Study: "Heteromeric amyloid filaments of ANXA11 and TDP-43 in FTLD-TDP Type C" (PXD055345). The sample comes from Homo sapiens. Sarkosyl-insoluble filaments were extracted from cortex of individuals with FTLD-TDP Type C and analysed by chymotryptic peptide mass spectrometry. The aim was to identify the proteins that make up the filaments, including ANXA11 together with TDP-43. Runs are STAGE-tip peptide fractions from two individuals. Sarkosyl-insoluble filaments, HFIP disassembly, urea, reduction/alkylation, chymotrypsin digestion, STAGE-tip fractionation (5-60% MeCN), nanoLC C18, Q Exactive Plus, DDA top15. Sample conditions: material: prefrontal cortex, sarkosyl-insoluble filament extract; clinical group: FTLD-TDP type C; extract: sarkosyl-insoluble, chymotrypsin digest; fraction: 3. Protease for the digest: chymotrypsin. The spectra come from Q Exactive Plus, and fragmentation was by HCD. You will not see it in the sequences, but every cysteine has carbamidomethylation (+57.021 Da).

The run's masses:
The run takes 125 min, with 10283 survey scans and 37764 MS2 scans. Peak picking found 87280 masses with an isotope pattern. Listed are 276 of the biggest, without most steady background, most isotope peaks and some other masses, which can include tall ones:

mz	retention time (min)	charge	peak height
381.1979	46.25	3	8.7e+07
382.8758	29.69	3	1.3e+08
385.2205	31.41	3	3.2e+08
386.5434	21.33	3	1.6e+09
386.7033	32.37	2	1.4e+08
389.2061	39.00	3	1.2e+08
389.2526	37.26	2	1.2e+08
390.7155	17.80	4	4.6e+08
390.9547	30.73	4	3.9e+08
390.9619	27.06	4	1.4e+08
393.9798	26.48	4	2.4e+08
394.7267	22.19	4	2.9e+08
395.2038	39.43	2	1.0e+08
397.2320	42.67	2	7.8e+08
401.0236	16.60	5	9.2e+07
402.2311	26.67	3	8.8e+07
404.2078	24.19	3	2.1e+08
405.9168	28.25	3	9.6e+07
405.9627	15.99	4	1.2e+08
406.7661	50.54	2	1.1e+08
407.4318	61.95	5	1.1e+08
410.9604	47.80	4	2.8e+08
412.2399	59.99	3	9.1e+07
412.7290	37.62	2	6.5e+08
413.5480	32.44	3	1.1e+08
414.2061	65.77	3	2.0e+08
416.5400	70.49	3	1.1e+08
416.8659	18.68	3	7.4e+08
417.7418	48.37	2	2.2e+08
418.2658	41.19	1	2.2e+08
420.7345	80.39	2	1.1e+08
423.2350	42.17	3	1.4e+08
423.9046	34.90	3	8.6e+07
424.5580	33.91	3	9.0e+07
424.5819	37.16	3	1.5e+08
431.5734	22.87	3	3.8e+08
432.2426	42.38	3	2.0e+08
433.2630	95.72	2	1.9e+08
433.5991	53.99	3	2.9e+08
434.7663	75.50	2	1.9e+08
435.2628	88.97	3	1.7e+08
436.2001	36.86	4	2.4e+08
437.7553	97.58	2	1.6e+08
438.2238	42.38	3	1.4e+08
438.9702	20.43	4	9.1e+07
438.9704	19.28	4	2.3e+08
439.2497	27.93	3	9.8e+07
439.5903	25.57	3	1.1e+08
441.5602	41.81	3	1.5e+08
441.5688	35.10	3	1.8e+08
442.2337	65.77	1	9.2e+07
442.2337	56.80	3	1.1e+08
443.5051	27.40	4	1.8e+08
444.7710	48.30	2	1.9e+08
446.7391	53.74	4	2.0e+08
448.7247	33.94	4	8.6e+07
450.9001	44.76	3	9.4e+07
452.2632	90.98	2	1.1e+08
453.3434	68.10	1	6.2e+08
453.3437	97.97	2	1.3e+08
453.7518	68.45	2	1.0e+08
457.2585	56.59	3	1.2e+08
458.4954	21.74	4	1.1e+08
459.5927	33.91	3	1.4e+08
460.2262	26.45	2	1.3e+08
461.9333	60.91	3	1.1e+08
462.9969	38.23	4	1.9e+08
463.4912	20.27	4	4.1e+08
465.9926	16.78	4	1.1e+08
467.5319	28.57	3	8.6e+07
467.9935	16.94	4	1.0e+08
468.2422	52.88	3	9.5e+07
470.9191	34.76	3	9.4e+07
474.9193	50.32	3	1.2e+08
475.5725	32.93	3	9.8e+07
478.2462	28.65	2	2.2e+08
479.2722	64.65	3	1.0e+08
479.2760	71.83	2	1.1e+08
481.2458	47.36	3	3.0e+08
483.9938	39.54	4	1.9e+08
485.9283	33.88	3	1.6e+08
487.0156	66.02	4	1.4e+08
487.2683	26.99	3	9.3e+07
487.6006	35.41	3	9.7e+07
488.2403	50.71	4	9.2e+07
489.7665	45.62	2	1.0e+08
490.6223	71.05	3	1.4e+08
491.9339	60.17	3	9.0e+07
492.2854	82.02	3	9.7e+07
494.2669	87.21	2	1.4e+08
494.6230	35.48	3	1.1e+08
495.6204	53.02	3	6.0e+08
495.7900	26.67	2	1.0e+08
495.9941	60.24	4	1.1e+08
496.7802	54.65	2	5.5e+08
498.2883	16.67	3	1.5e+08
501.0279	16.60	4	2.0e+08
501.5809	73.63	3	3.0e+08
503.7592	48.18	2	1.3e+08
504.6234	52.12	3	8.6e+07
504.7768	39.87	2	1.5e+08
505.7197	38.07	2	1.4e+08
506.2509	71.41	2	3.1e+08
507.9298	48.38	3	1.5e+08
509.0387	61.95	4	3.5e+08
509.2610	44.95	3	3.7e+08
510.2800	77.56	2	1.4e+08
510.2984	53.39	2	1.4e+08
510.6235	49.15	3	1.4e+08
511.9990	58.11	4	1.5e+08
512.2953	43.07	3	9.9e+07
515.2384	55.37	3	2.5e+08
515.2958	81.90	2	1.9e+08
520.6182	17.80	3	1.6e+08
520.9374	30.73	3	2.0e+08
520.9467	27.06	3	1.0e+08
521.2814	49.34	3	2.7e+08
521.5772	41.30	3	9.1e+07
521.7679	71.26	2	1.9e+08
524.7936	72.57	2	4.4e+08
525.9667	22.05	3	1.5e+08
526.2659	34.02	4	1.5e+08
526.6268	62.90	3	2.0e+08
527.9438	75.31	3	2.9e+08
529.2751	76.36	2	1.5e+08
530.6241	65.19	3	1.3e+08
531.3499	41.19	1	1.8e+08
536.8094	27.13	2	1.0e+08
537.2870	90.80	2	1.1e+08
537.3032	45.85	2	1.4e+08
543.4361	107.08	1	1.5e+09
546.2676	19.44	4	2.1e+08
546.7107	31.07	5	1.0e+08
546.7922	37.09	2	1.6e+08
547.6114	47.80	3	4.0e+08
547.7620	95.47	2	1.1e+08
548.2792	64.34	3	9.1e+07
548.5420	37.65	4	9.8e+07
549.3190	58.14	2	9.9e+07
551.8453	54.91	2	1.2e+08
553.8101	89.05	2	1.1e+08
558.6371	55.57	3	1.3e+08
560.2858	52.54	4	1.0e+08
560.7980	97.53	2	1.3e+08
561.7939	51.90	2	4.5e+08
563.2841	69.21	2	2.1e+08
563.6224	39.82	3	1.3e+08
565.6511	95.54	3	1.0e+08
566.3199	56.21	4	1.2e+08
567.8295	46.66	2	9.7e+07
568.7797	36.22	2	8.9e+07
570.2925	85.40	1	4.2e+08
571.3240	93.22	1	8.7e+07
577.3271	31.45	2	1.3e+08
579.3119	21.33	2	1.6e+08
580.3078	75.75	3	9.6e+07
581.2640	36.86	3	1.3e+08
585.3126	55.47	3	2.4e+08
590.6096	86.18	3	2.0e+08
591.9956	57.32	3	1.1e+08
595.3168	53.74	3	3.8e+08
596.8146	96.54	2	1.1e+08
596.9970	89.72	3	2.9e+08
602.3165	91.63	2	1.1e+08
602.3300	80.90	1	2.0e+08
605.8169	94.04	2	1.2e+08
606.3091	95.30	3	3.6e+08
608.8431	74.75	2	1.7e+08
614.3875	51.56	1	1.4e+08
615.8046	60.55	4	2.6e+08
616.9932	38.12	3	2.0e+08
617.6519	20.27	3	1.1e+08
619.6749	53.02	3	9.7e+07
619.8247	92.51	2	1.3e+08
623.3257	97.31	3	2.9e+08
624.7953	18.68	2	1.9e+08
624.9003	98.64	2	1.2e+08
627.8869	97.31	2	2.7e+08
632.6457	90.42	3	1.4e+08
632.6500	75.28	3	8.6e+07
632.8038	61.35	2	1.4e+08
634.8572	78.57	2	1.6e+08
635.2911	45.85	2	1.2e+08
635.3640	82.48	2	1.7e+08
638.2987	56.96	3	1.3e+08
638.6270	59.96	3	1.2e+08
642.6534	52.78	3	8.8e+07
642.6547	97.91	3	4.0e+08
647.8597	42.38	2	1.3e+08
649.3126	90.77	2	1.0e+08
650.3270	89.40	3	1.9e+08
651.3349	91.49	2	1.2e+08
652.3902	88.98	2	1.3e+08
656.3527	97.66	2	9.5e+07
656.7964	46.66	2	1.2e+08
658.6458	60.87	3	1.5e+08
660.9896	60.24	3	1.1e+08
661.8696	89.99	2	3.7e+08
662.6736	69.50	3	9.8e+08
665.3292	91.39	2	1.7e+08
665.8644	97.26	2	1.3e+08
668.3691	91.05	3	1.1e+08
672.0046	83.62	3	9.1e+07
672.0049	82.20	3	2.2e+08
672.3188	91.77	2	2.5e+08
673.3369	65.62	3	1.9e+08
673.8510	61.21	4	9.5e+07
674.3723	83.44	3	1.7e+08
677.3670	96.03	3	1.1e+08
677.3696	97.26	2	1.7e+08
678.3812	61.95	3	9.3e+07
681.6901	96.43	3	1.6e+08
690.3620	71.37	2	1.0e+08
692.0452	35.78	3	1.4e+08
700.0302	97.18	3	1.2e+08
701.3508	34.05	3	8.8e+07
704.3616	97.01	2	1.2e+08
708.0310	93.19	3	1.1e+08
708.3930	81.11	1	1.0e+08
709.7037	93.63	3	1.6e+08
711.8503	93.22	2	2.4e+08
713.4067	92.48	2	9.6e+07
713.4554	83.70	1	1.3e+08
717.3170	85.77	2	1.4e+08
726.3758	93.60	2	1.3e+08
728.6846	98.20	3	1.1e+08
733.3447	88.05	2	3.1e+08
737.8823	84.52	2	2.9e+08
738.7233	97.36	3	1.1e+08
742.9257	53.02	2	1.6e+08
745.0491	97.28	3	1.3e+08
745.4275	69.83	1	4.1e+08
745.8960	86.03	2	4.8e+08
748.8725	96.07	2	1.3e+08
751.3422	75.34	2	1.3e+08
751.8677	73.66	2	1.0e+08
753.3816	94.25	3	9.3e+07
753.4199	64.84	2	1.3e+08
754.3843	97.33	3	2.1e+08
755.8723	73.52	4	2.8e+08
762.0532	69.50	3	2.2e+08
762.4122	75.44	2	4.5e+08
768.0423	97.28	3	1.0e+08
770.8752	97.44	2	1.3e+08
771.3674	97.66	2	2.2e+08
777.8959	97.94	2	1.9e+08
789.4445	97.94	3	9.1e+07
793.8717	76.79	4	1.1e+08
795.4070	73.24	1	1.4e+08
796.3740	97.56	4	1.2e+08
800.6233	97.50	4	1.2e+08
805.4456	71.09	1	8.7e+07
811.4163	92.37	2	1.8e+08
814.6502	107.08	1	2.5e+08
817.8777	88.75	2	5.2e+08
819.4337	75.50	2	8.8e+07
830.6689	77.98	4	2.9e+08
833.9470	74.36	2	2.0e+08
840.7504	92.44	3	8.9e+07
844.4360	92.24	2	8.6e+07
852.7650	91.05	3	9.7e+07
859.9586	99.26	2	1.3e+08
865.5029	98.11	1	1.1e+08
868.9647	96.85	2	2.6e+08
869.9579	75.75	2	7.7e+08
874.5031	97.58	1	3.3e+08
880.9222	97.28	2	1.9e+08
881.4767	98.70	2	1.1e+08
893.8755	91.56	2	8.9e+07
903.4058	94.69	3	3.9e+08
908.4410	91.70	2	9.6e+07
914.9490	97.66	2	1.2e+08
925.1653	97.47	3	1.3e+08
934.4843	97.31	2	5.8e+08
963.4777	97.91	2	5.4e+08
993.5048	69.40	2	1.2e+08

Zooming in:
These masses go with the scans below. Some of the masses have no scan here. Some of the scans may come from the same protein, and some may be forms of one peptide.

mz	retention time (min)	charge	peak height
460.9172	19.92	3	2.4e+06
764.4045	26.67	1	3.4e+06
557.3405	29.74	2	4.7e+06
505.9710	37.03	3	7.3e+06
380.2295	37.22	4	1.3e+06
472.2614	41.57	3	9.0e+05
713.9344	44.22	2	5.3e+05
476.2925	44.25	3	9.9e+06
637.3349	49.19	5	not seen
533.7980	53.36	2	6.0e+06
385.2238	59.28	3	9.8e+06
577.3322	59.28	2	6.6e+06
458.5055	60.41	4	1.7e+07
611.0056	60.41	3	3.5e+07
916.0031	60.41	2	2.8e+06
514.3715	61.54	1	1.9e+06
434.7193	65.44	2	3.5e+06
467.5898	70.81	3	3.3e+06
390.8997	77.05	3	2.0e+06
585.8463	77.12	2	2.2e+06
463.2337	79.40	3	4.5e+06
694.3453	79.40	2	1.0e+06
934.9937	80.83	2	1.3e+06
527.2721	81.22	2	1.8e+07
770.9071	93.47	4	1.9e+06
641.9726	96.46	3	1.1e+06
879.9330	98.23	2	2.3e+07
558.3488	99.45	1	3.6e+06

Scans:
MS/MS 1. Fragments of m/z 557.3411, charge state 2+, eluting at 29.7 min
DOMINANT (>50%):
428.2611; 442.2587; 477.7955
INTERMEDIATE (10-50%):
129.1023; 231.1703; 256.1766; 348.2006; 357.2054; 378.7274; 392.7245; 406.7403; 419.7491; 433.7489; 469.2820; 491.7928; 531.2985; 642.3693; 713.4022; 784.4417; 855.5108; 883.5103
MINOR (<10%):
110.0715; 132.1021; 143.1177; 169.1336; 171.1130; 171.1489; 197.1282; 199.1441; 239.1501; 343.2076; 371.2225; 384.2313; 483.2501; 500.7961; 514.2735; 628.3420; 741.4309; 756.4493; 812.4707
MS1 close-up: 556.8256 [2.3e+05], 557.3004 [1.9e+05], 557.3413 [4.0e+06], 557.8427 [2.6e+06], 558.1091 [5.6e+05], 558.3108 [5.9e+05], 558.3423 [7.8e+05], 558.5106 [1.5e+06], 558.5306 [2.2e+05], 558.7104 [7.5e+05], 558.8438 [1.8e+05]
Peptide: VRSGNKAAVVL 99%
From: X-ray repair cross-complementing protein 5 (XRCC5, P13010)
Assignments:
- 132.1021: y1
- 231.1703: y2
- 256.1766: b2
- 343.2076: b3
- 514.2735: b5
- 642.3693: b6
- 713.4022: b7
- 357.2054: b7^2+
- 784.4417: b8
- 392.7245: b8^2+
- 883.5103: b9
- 442.2587: b9^2+
- 491.7928: b10^2+
- 239.1501: b2-NH3
- 348.2006: b7-H2O^2+
- 433.7489: b9-NH3^2+
- 756.4493: a8
- 855.5108: a9
- 143.1177: internal-AV-CO
- 171.1130: internal-AV
- 171.1489: internal-VV-CO
- 199.1441: internal-VV

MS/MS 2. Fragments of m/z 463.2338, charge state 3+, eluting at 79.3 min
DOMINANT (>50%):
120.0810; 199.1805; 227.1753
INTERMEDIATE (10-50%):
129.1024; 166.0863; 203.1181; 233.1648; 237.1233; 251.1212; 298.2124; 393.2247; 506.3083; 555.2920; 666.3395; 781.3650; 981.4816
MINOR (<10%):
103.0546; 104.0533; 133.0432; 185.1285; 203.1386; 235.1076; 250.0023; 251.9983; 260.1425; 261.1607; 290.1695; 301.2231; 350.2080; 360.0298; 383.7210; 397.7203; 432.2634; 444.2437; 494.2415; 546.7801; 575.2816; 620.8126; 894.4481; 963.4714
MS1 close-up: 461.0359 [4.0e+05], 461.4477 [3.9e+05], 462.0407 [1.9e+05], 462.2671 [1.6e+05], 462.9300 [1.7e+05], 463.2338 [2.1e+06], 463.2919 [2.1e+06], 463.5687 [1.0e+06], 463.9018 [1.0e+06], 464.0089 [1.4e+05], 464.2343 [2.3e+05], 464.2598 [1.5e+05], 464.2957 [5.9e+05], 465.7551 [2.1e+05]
Peptide: FMKSIDCIRAF 99%
From: X-ray repair cross-complementing protein 5 (XRCC5, P13010)
Assignments:
- 166.0863: y1
- 237.1233: y2
- 393.2247: y3
- 506.3083: y4
- 666.3395: y5
- 781.3650: y6
- 894.4481: y7
- 981.4816: y8
- 555.2920: y9^2+
- 620.8126: y10^2+
- 494.2415: b4
- 963.4714: y8-H2O
- 546.7801: y9-NH3^2+
- 251.1212: a2
- 260.1425: internal-MK
- 444.2437: internal-KSID
- 104.0533: M immonium
- 120.0810: F immonium
- 133.0432: C(cam) immonium

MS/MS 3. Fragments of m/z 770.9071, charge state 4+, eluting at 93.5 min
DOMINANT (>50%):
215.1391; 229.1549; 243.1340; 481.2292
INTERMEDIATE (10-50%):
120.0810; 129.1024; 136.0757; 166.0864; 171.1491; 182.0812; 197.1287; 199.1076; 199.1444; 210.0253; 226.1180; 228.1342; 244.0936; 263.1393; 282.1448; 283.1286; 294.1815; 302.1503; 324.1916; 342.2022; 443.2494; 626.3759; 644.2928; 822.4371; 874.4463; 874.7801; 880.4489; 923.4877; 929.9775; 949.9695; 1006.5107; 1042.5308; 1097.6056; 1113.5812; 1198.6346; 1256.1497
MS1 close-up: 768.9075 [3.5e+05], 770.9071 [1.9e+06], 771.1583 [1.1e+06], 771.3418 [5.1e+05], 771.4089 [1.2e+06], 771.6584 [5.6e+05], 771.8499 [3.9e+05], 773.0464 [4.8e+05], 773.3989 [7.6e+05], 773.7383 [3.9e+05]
Peptide: EIVVQDGITLITKEEASGSSVTAEEAKKF via the M+1 peak 90%
From: X-ray repair cross-complementing protein 5 (XRCC5, P13010)
Assignments:
- 166.0864: y1
- 294.1815: y2
- 822.4371: y7
- 923.4877: y8
- 949.9695: y18^2+
- 1006.5107: y19^2+
- 1113.5812: y21^2+
- 1198.6346: y23^2+
- 1256.1497: y24^2+
- 880.4489: y25^3+
- 243.1340: b2
- 342.2022: b3
- 324.1916: b3-H2O
- 215.1391: a2
- 171.1491: internal-VV-CO
- 199.1444: internal-VV
- 228.1342: internal-VQ
- 244.0936: internal-QD
- 120.0810: F immonium

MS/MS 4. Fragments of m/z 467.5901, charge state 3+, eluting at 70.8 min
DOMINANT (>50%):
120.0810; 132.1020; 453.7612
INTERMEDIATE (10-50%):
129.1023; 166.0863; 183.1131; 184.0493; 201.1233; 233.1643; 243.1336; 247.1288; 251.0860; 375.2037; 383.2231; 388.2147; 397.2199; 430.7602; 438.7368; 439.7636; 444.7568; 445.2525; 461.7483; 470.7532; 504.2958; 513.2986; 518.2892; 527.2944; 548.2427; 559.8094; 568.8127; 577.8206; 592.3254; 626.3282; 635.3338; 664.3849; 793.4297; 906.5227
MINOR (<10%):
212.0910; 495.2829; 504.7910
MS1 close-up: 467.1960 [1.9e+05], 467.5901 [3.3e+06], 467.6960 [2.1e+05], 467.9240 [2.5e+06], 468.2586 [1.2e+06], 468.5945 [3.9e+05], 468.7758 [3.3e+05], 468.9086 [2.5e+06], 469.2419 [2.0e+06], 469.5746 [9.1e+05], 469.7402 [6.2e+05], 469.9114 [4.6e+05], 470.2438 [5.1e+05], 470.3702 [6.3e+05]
Peptide: EKRHIEIFTDL 98%
From: X-ray repair cross-complementing protein 5 (XRCC5, P13010)
Assignments:
- 132.1020: y1
- 247.1288: y2
- 664.3849: b5
- 793.4297: b6
- 397.2199: b6^2+
- 906.5227: b7
- 453.7612: b7^2+
- 527.2944: b8^2+
- 577.8206: b9^2+
- 635.3338: b10^2+
- 388.2147: b6-H2O^2+
- 444.7568: b7-H2O^2+
- 445.2525: b7-NH3^2+
- 518.2892: b8-H2O^2+
- 568.8127: b9-H2O^2+
- 626.3282: b10-H2O^2+
- 243.1336: internal-IE
- 120.0810: F immonium

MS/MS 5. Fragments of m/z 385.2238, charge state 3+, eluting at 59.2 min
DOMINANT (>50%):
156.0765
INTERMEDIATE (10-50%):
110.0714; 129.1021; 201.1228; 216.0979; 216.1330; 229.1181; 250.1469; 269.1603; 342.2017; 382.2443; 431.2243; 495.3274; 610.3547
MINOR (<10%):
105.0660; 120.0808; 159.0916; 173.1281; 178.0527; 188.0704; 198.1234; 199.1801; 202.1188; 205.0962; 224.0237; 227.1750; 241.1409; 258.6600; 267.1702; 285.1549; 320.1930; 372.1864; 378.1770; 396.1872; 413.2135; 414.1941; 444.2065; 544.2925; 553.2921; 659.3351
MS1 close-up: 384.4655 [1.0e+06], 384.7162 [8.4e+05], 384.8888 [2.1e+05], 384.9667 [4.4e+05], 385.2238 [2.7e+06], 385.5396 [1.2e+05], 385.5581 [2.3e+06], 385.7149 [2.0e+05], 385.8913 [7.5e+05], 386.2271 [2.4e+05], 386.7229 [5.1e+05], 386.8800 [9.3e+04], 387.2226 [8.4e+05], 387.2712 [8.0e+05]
Peptide: SKSQLDIIIH 99%
From: X-ray repair cross-complementing protein 5 (XRCC5, P13010)
Assignments:
- 156.0765: y1
- 269.1603: y2
- 382.2443: y3
- 495.3274: y4
- 610.3547: y5
- 216.1330: b2
- 431.2243: b4
- 659.3351: b6
- 198.1234: b2-H2O
- 285.1549: b3-H2O
- 413.2135: b4-H2O
- 414.1941: b4-NH3
- 199.1801: internal-II-CO
- 201.1228: internal-LD-CO
- 216.0979: internal-SQ
- 227.1750: internal-II
- 229.1181: internal-LD
- 342.2017: internal-LDI
- 444.2065: internal-SQLD
- 110.0714: H immonium

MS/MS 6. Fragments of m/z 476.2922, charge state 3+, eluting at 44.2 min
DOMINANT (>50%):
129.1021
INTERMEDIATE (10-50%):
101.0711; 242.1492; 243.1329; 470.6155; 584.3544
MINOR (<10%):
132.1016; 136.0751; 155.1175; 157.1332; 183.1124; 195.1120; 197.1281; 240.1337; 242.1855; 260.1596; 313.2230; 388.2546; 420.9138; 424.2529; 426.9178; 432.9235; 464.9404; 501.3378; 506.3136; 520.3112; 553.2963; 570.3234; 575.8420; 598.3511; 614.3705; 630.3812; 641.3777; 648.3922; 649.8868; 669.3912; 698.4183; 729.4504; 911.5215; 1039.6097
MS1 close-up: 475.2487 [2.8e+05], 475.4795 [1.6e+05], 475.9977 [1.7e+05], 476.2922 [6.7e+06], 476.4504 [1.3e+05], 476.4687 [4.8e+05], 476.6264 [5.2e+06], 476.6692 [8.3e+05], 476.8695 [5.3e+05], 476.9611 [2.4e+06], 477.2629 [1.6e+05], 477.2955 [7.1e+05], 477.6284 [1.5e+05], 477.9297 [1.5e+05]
Peptide: KALQEKVEIKQL 99%
From: X-ray repair cross-complementing protein 5 (XRCC5, P13010)
Assignments:
- 132.1016: y1
- 260.1596: y2
- 388.2546: y3
- 501.3378: y4
- 630.3812: y5
- 729.4504: y6
- 614.3705: y10^2+
- 649.8868: y11^2+
- 313.2230: b3
- 570.3234: b5
- 698.4183: b6
- 1039.6097: b9
- 520.3112: b9^2+
- 584.3544: b10^2+
- 648.3922: b11^2+
- 242.1492: y2-H2O
- 243.1329: y2-NH3
- 641.3777: y11-NH3^2+
- 183.1124: b2-NH3
- 424.2529: b4-NH3
- 553.2963: b5-NH3
- 575.8420: b10-NH3^2+
- 470.6155: prec-NH3^3+
- 242.1855: internal-IK
- 101.0711: Q immonium

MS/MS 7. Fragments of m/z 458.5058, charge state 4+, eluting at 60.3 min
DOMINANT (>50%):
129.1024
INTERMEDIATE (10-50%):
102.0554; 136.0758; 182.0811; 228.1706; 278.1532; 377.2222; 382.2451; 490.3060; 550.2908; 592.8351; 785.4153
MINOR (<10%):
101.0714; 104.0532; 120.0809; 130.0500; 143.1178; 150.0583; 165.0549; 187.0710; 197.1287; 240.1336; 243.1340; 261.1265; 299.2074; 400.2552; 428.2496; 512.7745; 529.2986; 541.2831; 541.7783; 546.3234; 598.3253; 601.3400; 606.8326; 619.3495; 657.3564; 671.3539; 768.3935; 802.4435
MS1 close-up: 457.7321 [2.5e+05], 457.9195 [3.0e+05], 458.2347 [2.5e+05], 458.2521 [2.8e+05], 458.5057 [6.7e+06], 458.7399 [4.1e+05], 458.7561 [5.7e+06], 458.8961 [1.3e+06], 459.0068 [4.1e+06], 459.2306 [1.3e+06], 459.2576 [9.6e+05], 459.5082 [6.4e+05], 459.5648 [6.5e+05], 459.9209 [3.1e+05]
Peptide: KGITEQQKEGLEIVKM 99%
From: X-ray repair cross-complementing protein 5 (XRCC5, P13010)
Assignments:
- 150.0583: y1
- 278.1532: y2
- 377.2222: y3
- 490.3060: y4
- 619.3495: y5
- 299.2074: b3
- 400.2552: b4
- 529.2986: b5
- 657.3564: b6
- 785.4153: b7
- 550.2908: b10^2+
- 606.8326: b11^2+
- 671.3539: b12^2+
- 261.1265: y2-NH3
- 601.3400: y5-H2O
- 382.2451: b4-H2O
- 768.3935: b7-NH3
- 512.7745: b9-H2O^2+
- 541.2831: b10-H2O^2+
- 541.7783: b10-NH3^2+
- 598.3253: b11-NH3^2+
- 187.0710: internal-EG
- 228.1706: internal-VK
- 243.1340: internal-LE
- 428.2496: internal-KEGL
- 101.0714: Q immonium
- 102.0554: E immonium
- 104.0532: M immonium

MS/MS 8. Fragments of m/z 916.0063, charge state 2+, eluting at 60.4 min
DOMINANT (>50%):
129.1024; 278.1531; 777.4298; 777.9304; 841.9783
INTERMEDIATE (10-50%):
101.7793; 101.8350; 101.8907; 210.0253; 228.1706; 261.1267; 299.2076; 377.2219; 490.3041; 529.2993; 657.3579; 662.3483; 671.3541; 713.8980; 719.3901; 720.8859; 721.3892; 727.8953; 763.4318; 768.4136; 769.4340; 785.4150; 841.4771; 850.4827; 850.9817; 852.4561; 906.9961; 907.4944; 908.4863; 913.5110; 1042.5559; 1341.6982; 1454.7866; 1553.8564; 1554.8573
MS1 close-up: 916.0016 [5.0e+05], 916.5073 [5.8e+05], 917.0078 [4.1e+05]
The same neutral mass as scan 7, at another charge and at about the same time. The peaks in common include that scan's b3, b5, b6, b7, b12^2+, y2, y3 and y4.
Peptide: KGITEQQKEGLEIVKM 99%
From: X-ray repair cross-complementing protein 5 (XRCC5, P13010)
Assignments:
- 278.1531: y2
- 377.2219: y3
- 490.3041: y4
- 299.2076: b3
- 529.2993: b5
- 657.3579: b6
- 785.4150: b7
- 913.5110: b8
- 1042.5559: b9
- 1341.6982: b12
- 671.3541: b12^2+
- 1454.7866: b13
- 727.8953: b13^2+
- 1553.8564: b14
- 777.4298: b14^2+
- 841.4771: b15^2+
- 261.1267: y2-NH3
- 662.3483: b12-H2O^2+
- 906.9961: prec-H2O^2+
- 907.4944: prec-NH3^2+
- 228.1706: internal-VK
- 777.9304: b14^2+ isotope
- 841.9783: b15^2+ isotope
- 1554.8573: b14 isotope

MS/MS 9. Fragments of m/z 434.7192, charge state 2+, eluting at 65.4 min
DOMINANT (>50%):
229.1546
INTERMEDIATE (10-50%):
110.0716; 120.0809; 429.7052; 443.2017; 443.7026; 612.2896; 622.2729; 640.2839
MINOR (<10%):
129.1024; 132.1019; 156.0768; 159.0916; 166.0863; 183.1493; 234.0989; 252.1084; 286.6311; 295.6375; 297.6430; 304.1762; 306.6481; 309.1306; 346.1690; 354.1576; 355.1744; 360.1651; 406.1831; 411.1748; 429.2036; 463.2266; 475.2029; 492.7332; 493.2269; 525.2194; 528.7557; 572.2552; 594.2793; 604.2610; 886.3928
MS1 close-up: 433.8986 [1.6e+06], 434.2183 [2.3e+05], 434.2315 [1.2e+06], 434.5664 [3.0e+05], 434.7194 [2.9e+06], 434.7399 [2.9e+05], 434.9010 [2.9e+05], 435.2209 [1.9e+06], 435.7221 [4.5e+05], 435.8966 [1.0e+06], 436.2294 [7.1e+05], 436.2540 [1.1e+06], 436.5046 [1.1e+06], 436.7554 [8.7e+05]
Peptide: GGHGPSFPL 90%
From: X-ray repair cross-complementing protein 5 (XRCC5, P13010)
Assignments:
- 132.1019: y1
- 229.1546: y2
- 252.1084: b3
- 309.1306: b4
- 406.1831: b5
- 640.2839: b7
- 234.0989: b3-H2O
- 475.2029: b6-H2O
- 622.2729: b7-H2O
- 360.1651: b8-H2O^2+
- 612.2896: a7
- 110.0716: H immonium
- 120.0809: F immonium

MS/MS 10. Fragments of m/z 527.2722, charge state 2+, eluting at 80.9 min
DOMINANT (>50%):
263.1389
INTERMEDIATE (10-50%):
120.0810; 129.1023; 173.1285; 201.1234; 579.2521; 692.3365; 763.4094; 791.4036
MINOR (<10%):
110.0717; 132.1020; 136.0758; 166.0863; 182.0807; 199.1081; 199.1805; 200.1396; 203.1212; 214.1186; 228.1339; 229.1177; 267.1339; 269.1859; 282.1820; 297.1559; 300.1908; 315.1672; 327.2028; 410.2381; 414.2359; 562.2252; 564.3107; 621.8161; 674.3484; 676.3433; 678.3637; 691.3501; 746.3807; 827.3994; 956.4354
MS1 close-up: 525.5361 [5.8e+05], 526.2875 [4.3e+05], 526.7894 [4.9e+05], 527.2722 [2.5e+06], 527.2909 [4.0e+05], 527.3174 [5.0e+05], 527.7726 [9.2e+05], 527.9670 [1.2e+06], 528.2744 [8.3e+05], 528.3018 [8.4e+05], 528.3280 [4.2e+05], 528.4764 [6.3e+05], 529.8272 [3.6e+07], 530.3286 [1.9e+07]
Peptide: RYGSDIVPF 85%
From: X-ray repair cross-complementing protein 5 (XRCC5, P13010)
Assignments:
- 166.0863: y1
- 263.1389: y2
- 579.2521: b5
- 692.3365: b6
- 791.4036: b7
- 562.2252: b5-NH3
- 763.4094: a7
- 201.1234: internal-DI-CO
- 229.1177: internal-DI
- 120.0810: F immonium
- 136.0758: Y immonium

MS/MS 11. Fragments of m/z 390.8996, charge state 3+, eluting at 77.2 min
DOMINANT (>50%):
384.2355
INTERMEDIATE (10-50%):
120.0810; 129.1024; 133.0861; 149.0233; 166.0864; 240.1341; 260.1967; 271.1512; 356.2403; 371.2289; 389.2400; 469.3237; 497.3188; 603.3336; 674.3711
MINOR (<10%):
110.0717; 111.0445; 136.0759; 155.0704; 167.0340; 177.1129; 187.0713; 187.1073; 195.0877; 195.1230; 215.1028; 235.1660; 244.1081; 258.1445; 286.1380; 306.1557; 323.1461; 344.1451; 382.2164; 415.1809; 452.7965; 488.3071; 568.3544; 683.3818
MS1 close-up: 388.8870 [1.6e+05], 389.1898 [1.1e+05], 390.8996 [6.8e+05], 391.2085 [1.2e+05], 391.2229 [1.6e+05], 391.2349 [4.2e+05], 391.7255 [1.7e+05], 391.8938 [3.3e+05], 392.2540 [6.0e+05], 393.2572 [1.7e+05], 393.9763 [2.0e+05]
Peptide: RNLIADVEKL 99%
From: ELMO domain-containing protein 1 (ELMOD1, Q8N336)
Assignments:
- 260.1967: y2
- 389.2400: y3
- 195.1230: y3^2+
- 488.3071: y4
- 603.3336: y5
- 674.3711: y6
- 271.1512: b2
- 384.2355: b3
- 497.3188: b4
- 568.3544: b5
- 683.3818: b6
- 371.2289: y3-H2O
- 356.2403: a3
- 469.3237: a4
- 187.0713: internal-AD
- 187.1073: internal-DV-CO
- 215.1028: internal-DV
- 240.1341: internal-EK-H2O
- 258.1445: internal-EK
- 286.1380: internal-ADV
- 344.1451: internal-DVE
- 415.1809: internal-ADVE

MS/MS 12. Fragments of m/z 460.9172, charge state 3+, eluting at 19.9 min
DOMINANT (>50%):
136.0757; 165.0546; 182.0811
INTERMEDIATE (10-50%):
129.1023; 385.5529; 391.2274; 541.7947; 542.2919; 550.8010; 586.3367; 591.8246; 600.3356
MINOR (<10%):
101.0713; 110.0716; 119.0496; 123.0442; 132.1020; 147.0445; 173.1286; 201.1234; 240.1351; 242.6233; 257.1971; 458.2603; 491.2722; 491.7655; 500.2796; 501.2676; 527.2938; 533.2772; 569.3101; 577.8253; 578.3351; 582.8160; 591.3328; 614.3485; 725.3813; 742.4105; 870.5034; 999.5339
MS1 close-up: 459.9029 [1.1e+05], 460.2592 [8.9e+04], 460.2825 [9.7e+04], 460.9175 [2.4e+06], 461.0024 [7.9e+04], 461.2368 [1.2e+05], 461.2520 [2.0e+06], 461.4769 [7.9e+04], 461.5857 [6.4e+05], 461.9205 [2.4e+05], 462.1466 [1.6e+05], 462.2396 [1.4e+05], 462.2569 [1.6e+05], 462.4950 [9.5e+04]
Peptide: KKEDIQKETVY 99%
From: X-ray repair cross-complementing protein 5 (XRCC5, P13010)
Assignments:
- 182.0811: y1
- 257.1971: b2
- 129.1023: b2^2+
- 501.2676: b4
- 614.3485: b5
- 742.4105: b6
- 870.5034: b7
- 500.2796: b8^2+
- 550.8010: b9^2+
- 600.3356: b10^2+
- 242.6233: b4-NH3^2+
- 725.3813: b6-NH3
- 491.2722: b8-H2O^2+
- 491.7655: b8-NH3^2+
- 541.7947: b9-H2O^2+
- 542.2919: b9-NH3^2+
- 591.3328: b10-H2O^2+
- 591.8246: b10-NH3^2+
- 173.1286: internal-TV-CO
- 201.1234: internal-TV
- 458.2603: internal-KETV
- 101.0713: Q immonium
- 136.0757: Y immonium

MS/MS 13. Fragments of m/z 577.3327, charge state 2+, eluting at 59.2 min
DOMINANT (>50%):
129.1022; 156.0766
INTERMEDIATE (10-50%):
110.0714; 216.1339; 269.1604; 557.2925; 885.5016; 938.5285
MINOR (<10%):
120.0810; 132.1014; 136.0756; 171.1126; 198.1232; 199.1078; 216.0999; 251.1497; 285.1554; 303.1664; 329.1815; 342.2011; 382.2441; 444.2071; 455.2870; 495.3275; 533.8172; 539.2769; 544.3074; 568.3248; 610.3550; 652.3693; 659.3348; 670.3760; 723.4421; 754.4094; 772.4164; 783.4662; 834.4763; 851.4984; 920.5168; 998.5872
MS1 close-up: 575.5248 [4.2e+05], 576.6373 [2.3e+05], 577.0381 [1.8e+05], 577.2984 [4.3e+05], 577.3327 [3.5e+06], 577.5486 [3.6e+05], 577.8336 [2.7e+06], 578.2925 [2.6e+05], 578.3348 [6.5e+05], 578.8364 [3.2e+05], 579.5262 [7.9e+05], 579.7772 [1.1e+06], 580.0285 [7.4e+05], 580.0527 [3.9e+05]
Same neutral mass as scan 5, in a different charge state and at about the same time. The peaks in common include that scan's b2, b6, y1, y2, y3, y4 and y5.
Peptide: SKSQLDIIIH 99%
From: X-ray repair cross-complementing protein 5 (XRCC5, P13010)
Assignments:
- 156.0766: y1
- 269.1604: y2
- 382.2441: y3
- 495.3275: y4
- 610.3550: y5
- 723.4421: y6
- 851.4984: y7
- 938.5285: y8
- 533.8172: y9^2+
- 216.1339: b2
- 303.1664: b3
- 544.3074: b5
- 659.3348: b6
- 772.4164: b7
- 885.5016: b8
- 998.5872: b9
- 251.1497: y2-H2O
- 834.4763: y7-NH3
- 920.5168: y8-H2O
- 198.1232: b2-H2O
- 199.1078: b2-NH3
- 285.1554: b3-H2O
- 754.4094: b7-H2O
- 568.3248: prec-H2O^2+
- 329.1815: internal-SQL
- 342.2011: internal-LDI
- 444.2071: internal-SQLD
- 455.2870: internal-LDII
- 110.0714: H immonium

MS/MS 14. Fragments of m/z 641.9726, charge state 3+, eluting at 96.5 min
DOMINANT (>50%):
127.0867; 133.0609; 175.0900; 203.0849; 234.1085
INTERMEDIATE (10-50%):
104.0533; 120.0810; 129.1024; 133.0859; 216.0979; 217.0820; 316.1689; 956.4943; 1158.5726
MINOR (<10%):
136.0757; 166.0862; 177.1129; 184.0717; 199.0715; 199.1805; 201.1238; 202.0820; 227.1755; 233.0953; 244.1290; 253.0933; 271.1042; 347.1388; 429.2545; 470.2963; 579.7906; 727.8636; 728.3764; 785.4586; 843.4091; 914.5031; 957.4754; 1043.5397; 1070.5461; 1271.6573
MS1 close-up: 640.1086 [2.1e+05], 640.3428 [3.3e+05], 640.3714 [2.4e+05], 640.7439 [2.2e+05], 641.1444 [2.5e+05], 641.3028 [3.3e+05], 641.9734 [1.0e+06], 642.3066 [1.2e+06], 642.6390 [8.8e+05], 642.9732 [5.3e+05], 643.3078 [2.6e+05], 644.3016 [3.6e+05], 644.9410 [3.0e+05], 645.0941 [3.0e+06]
Peptide: AMIIDKLEEDINSSMTN 99%
From: Poly(rC)-binding protein 1 (PCBP1, Q15365)
Assignments:
- 133.0609: y1
- 234.1085: y2
- 203.0849: b2
- 316.1689: b3
- 429.2545: b4
- 785.4586: b7
- 914.5031: b8
- 1043.5397: b9
- 1158.5726: b10
- 579.7906: b10^2+
- 1271.6573: b11
- 216.0979: y2-H2O
- 217.0820: y2-NH3
- 347.1388: y3-H2O
- 727.8636: b13-H2O^2+
- 175.0900: a2
- 184.0717: internal-NS-H2O
- 199.1805: internal-II-CO
- 202.0820: internal-NS
- 227.1755: internal-II
- 233.0953: internal-MT
- 244.1290: internal-DK
- 470.2963: internal-IIDK
- 104.0533: M immonium

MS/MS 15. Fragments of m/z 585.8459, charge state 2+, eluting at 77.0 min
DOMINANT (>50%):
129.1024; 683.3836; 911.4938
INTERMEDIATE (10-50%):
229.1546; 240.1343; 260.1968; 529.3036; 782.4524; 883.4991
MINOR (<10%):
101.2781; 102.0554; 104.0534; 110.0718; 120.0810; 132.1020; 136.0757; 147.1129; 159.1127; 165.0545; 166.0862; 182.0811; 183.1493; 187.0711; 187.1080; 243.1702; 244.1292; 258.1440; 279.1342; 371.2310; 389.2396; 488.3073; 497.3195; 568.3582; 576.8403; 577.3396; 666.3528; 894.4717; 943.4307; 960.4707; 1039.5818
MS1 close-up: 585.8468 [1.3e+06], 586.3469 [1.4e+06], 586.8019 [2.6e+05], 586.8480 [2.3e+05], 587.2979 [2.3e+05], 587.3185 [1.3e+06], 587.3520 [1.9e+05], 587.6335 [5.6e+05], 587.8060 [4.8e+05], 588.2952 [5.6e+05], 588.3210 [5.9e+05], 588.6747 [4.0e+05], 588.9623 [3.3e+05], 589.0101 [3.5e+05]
The same neutral mass as scan 11, in a different charge state and at about the same time. Shared peaks include that scan's b4, b5, b6, y2, y3 and y4.
Peptide: RNLIADVEKL 99%
From: ELMO domain-containing protein 1 (ELMOD1, Q8N336)
Assignments:
- 132.1020: y1
- 260.1968: y2
- 389.2396: y3
- 488.3073: y4
- 497.3195: b4
- 568.3582: b5
- 683.3836: b6
- 782.4524: b7
- 911.4938: b8
- 1039.5818: b9
- 243.1702: y2-NH3
- 371.2310: y3-H2O
- 666.3528: b6-NH3
- 894.4717: b8-NH3
- 883.4991: a8
- 576.8403: prec-H2O^2+
- 187.0711: internal-AD
- 240.1343: internal-EK-H2O
- 258.1440: internal-EK
- 102.0554: E immonium

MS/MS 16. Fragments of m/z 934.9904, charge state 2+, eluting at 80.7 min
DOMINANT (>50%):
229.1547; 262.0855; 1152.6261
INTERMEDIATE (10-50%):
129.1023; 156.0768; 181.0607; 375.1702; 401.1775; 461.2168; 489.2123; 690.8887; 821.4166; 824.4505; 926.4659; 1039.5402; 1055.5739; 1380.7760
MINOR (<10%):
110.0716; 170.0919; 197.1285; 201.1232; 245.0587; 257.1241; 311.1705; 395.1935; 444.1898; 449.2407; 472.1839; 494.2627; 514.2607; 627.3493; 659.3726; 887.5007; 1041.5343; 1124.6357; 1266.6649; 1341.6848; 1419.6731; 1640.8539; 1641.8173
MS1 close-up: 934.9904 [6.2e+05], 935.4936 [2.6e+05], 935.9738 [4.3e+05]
Peptide: NM[+15.9949]LNPPAEVTTKSQIPL 90%
From: X-ray repair cross-complementing protein 5 (XRCC5, P13010)
Assignments:
- 229.1547: y2
- 1380.7760: y13
- 690.8887: y13^2+
- 262.0855: b2
- 375.1702: b3
- 489.2123: b4
- 245.0587: b2-NH3
- 311.1705: b3-CH4SO
- 472.1839: b4-NH3
- 461.2168: a4
- 201.1232: internal-VT
- 395.1935: internal-PPAE
- 494.2627: internal-PPAEV

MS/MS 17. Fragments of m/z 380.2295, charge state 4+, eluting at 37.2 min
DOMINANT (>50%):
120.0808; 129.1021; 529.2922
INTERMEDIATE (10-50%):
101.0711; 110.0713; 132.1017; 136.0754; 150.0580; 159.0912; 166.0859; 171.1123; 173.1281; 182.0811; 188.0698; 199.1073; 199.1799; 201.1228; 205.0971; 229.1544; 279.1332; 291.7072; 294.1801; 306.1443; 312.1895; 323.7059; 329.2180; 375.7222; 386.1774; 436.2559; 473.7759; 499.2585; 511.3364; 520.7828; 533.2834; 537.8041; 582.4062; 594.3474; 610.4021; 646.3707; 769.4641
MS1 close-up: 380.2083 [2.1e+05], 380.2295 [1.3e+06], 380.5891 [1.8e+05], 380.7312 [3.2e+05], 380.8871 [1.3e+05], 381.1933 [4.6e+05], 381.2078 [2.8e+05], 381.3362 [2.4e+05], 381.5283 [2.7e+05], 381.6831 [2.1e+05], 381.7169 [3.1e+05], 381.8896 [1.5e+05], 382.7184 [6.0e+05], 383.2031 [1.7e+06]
Peptide: KSILQERVKKTW via the M+2 peak 90%
From: X-ray repair cross-complementing protein 5 (XRCC5, P13010)
Assignments:
- 205.0971: y1
- 306.1443: y2
- 473.7759: y7^2+
- 537.8041: y8^2+
- 594.3474: y9^2+
- 329.2180: b3
- 529.2922: y8-NH3^2+
- 199.1073: b2-NH3
- 312.1895: b3-NH3
- 101.0711: Q immonium
- 159.0912: W immonium

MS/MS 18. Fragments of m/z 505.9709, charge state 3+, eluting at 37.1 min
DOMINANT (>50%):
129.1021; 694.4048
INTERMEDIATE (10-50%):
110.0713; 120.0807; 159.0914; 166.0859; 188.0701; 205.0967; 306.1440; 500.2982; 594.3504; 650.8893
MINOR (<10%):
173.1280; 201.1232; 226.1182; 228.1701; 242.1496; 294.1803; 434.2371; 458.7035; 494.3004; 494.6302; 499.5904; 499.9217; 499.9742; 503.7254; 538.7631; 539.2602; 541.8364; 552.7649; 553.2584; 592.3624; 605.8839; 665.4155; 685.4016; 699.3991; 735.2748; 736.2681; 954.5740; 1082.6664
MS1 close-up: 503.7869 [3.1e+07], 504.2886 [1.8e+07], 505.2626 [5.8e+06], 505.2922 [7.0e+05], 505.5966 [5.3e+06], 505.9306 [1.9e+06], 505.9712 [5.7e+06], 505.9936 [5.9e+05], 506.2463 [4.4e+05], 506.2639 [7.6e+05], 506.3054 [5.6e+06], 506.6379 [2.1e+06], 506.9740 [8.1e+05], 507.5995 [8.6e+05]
Peptide: KSILQERVKKTW 99%
From: X-ray repair cross-complementing protein 5 (XRCC5, P13010)
Assignments:
- 205.0967: y1
- 306.1440: y2
- 434.2371: y3
- 594.3504: y9^2+
- 650.8893: y10^2+
- 694.4048: y11^2+
- 699.3991: b6
- 954.5740: b8
- 1082.6664: b9
- 541.8364: b9^2+
- 605.8839: b10^2+
- 685.4016: y11-H2O^2+
- 500.2982: prec-NH3^3+
- 173.1280: internal-SI-CO
- 201.1232: internal-SI
- 228.1701: internal-VK
- 242.1496: internal-LQ
- 159.0914: W immonium

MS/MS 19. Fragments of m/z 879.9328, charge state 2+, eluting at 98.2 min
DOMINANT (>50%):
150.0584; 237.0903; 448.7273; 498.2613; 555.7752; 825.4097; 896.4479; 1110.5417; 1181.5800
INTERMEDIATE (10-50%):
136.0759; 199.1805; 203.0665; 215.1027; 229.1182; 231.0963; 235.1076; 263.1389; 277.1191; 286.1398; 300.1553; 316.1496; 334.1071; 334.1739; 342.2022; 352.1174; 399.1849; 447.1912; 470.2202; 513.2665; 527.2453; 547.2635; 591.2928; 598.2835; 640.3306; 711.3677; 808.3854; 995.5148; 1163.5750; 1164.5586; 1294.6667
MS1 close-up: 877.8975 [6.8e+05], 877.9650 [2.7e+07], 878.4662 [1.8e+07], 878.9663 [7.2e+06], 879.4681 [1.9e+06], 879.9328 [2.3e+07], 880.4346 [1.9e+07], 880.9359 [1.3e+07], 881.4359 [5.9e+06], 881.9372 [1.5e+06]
Peptide: APTEAQLNAVDALIDSM 98%
From: X-ray repair cross-complementing protein 5 (XRCC5, P13010)
Assignments:
- 150.0584: y1
- 237.0903: y2
- 352.1174: y3
- 399.1849: b4
- 470.2202: b5
- 598.2835: b6
- 711.3677: b7
- 825.4097: b8
- 896.4479: b9
- 995.5148: b10
- 1110.5417: b11
- 1181.5800: b12
- 1294.6667: b13
- 334.1071: y3-H2O
- 447.1912: y4-H2O
- 808.3854: b8-NH3
- 1163.5750: b12-H2O
- 1164.5586: b12-NH3
- 203.0665: internal-DS
- 215.1027: internal-VD
- 229.1182: internal-ID
- 231.0963: internal-TE
- 286.1398: internal-AVD
- 300.1553: internal-DAL
- 316.1496: internal-IDS
- 342.2022: internal-LID
- 527.2453: internal-PTEAQ
- 640.3306: internal-PTEAQL

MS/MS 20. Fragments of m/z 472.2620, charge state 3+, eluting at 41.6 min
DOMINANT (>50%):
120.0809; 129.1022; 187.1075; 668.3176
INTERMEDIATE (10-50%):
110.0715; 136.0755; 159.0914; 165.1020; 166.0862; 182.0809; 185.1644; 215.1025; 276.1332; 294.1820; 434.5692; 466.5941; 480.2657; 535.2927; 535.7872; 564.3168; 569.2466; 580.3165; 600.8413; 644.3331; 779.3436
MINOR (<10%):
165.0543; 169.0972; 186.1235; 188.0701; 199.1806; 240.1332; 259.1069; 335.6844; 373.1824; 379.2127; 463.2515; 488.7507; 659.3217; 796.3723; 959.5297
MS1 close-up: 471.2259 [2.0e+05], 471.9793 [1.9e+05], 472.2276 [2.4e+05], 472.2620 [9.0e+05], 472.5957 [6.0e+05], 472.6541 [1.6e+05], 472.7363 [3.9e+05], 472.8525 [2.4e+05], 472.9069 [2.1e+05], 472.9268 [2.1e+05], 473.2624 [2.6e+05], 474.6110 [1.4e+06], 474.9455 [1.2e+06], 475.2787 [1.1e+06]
Peptide: DVIQHETIGKKF 80%
From: X-ray repair cross-complementing protein 5 (XRCC5, P13010), if the peptide is right
Assignments:
- 166.0862: y1
- 294.1820: y2
- 959.5297: y8
- 480.2657: y8^2+
- 600.8413: y10^2+
- 215.1025: b2
- 535.2927: y9-H2O^2+
- 535.7872: y9-NH3^2+
- 187.1075: a2
- 186.1235: internal-GK
- 110.0715: H immonium
- 120.0809: F immonium

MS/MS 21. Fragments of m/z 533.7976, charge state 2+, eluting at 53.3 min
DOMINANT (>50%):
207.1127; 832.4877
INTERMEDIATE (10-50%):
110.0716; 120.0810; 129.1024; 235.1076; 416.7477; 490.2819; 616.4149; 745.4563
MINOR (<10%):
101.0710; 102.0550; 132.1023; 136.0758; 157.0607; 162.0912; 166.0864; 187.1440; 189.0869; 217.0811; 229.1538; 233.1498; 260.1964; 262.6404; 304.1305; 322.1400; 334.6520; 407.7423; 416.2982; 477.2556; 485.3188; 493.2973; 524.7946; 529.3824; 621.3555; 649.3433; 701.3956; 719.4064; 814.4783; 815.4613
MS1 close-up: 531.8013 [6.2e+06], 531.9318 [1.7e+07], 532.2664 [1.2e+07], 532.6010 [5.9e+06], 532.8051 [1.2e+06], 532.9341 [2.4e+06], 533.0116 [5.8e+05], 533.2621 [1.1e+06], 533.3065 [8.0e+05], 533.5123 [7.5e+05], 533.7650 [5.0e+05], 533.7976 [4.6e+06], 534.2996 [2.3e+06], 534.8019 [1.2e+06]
Peptide: SFSESLRKL 99%
From: X-ray repair cross-complementing protein 5 (XRCC5, P13010)
Assignments:
- 132.1023: y1
- 260.1964: y2
- 416.2982: y3
- 529.3824: y4
- 616.4149: y5
- 745.4563: y6
- 832.4877: y7
- 416.7477: y7^2+
- 490.2819: y8^2+
- 235.1076: b2
- 322.1400: b3
- 814.4783: y7-H2O
- 815.4613: y7-NH3
- 407.7423: y7-H2O^2+
- 304.1305: b3-H2O
- 207.1127: a2
- 524.7946: prec-H2O^2+
- 189.0869: internal-SE-CO
- 217.0811: internal-SE
- 485.3188: internal-SLRK
- 102.0550: E immonium
- 120.0810: F immonium

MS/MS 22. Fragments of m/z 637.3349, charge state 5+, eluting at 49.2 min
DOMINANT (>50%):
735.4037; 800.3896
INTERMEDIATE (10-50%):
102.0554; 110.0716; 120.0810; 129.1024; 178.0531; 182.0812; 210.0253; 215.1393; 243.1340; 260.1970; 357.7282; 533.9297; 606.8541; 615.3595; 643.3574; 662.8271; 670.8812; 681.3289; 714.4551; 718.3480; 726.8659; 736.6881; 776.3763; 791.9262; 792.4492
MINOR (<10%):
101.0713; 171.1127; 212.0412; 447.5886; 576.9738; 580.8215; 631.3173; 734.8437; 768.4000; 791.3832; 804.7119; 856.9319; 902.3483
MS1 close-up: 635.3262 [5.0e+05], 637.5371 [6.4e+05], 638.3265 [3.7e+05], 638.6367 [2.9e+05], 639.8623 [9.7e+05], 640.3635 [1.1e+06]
Peptide: IEAKKKDQVTAQEIFQDNHEDGPTAKKL via the M+1 peak 90%
From: X-ray repair cross-complementing protein 5 (XRCC5, P13010)
Assignments:
- 260.1970: y2
- 714.4551: y7
- 357.7282: y7^2+
- 662.8271: y12^2+
- 726.8659: y13^2+
- 800.3896: y14^2+
- 533.9297: y14^3+
- 856.9319: y15^2+
- 243.1340: b2
- 606.8541: b11^2+
- 670.8812: b12^2+
- 447.5886: b12^3+
- 735.4037: b13^2+
- 718.3480: y13-NH3^2+
- 791.3832: y14-H2O^2+
- 215.1393: a2
- 101.0713: Q immonium
- 102.0554: E immonium
- 110.0716: H immonium
- 120.0810: F immonium

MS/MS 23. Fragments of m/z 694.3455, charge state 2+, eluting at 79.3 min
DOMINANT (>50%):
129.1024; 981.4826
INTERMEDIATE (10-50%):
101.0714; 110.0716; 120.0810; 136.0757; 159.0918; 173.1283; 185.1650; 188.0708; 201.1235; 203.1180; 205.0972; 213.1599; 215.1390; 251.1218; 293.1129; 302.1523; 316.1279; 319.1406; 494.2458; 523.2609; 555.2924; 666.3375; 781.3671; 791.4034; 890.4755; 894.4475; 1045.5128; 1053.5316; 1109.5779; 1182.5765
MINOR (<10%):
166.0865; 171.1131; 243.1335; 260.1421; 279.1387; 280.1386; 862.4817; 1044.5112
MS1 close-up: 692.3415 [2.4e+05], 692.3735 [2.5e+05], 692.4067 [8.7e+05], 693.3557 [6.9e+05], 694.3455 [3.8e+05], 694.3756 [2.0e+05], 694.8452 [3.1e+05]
The same neutral mass as scan 2, at another charge and at about the same time. Shared peaks include that scan's b4, y1, y5, y6, y7, y8 and y9^2+.
Peptide: FMKSIDCIRAF 99%
From: X-ray repair cross-complementing protein 5 (XRCC5, P13010)
Assignments:
- 166.0865: y1
- 666.3375: y5
- 781.3671: y6
- 894.4475: y7
- 981.4826: y8
- 1109.5779: y9
- 555.2924: y9^2+
- 494.2458: b4
- 251.1218: a2
- 120.0810: F immonium

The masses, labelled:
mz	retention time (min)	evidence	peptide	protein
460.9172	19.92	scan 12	KKEDIQKETVY	XRCC5
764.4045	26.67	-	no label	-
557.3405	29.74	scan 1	VRSGNKAAVVL	XRCC5
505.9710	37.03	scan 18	KSILQERVKKTW	XRCC5
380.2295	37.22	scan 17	KSILQERVKKTW via the M+2 peak	XRCC5
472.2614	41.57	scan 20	DVIQHETIGKKF (uncertain)	XRCC5, if the peptide is right
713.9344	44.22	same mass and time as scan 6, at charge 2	KALQEKVEIKQL	XRCC5
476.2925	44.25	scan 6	KALQEKVEIKQL	XRCC5
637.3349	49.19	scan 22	IEAKKKDQVTAQEIFQDNHEDGPTAKKL via the M+1 peak	XRCC5
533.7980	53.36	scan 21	SFSESLRKL	XRCC5
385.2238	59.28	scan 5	SKSQLDIIIH	XRCC5
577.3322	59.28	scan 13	SKSQLDIIIH	XRCC5
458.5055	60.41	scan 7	KGITEQQKEGLEIVKM	XRCC5
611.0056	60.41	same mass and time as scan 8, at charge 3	KGITEQQKEGLEIVKM	XRCC5
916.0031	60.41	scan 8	KGITEQQKEGLEIVKM	XRCC5
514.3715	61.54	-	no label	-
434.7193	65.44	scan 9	GGHGPSFPL	XRCC5
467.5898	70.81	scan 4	EKRHIEIFTDL	XRCC5
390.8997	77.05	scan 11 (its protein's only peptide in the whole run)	RNLIADVEKL	ELMOD1 (rests on one peptide)
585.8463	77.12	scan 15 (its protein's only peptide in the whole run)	RNLIADVEKL	ELMOD1 (rests on one peptide)
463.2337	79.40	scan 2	FMKSIDCIRAF	XRCC5
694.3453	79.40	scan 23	FMKSIDCIRAF	XRCC5
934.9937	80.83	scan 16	NM[+15.9949]LNPPAEVTTKSQIPL	XRCC5
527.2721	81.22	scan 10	RYGSDIVPF	XRCC5
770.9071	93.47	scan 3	EIVVQDGITLITKEEASGSSVTAEEAKKF via the M+1 peak	XRCC5
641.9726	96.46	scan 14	AMIIDKLEEDINSSMTN	PCBP1
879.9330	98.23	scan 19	APTEAQLNAVDALIDSM	XRCC5
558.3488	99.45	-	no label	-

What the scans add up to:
- Scans 1, 2, 3, 4, 5, 6, 7, 8, 9, 10, 12, 13, 16, 17, 18, 19, 21, 22 and 23: 15 peptides of X-ray repair cross-complementing protein 5 (XRCC5, P13010). These scans cover residues 2-12, 128-138, 143-152, 186-210, 226-234, 265-276, 285-295, 315-323, 445-461, 514-530, 540-567, 632-642, 660-671 and 676-704 of its 732 residues. Scan 20 may belong here too.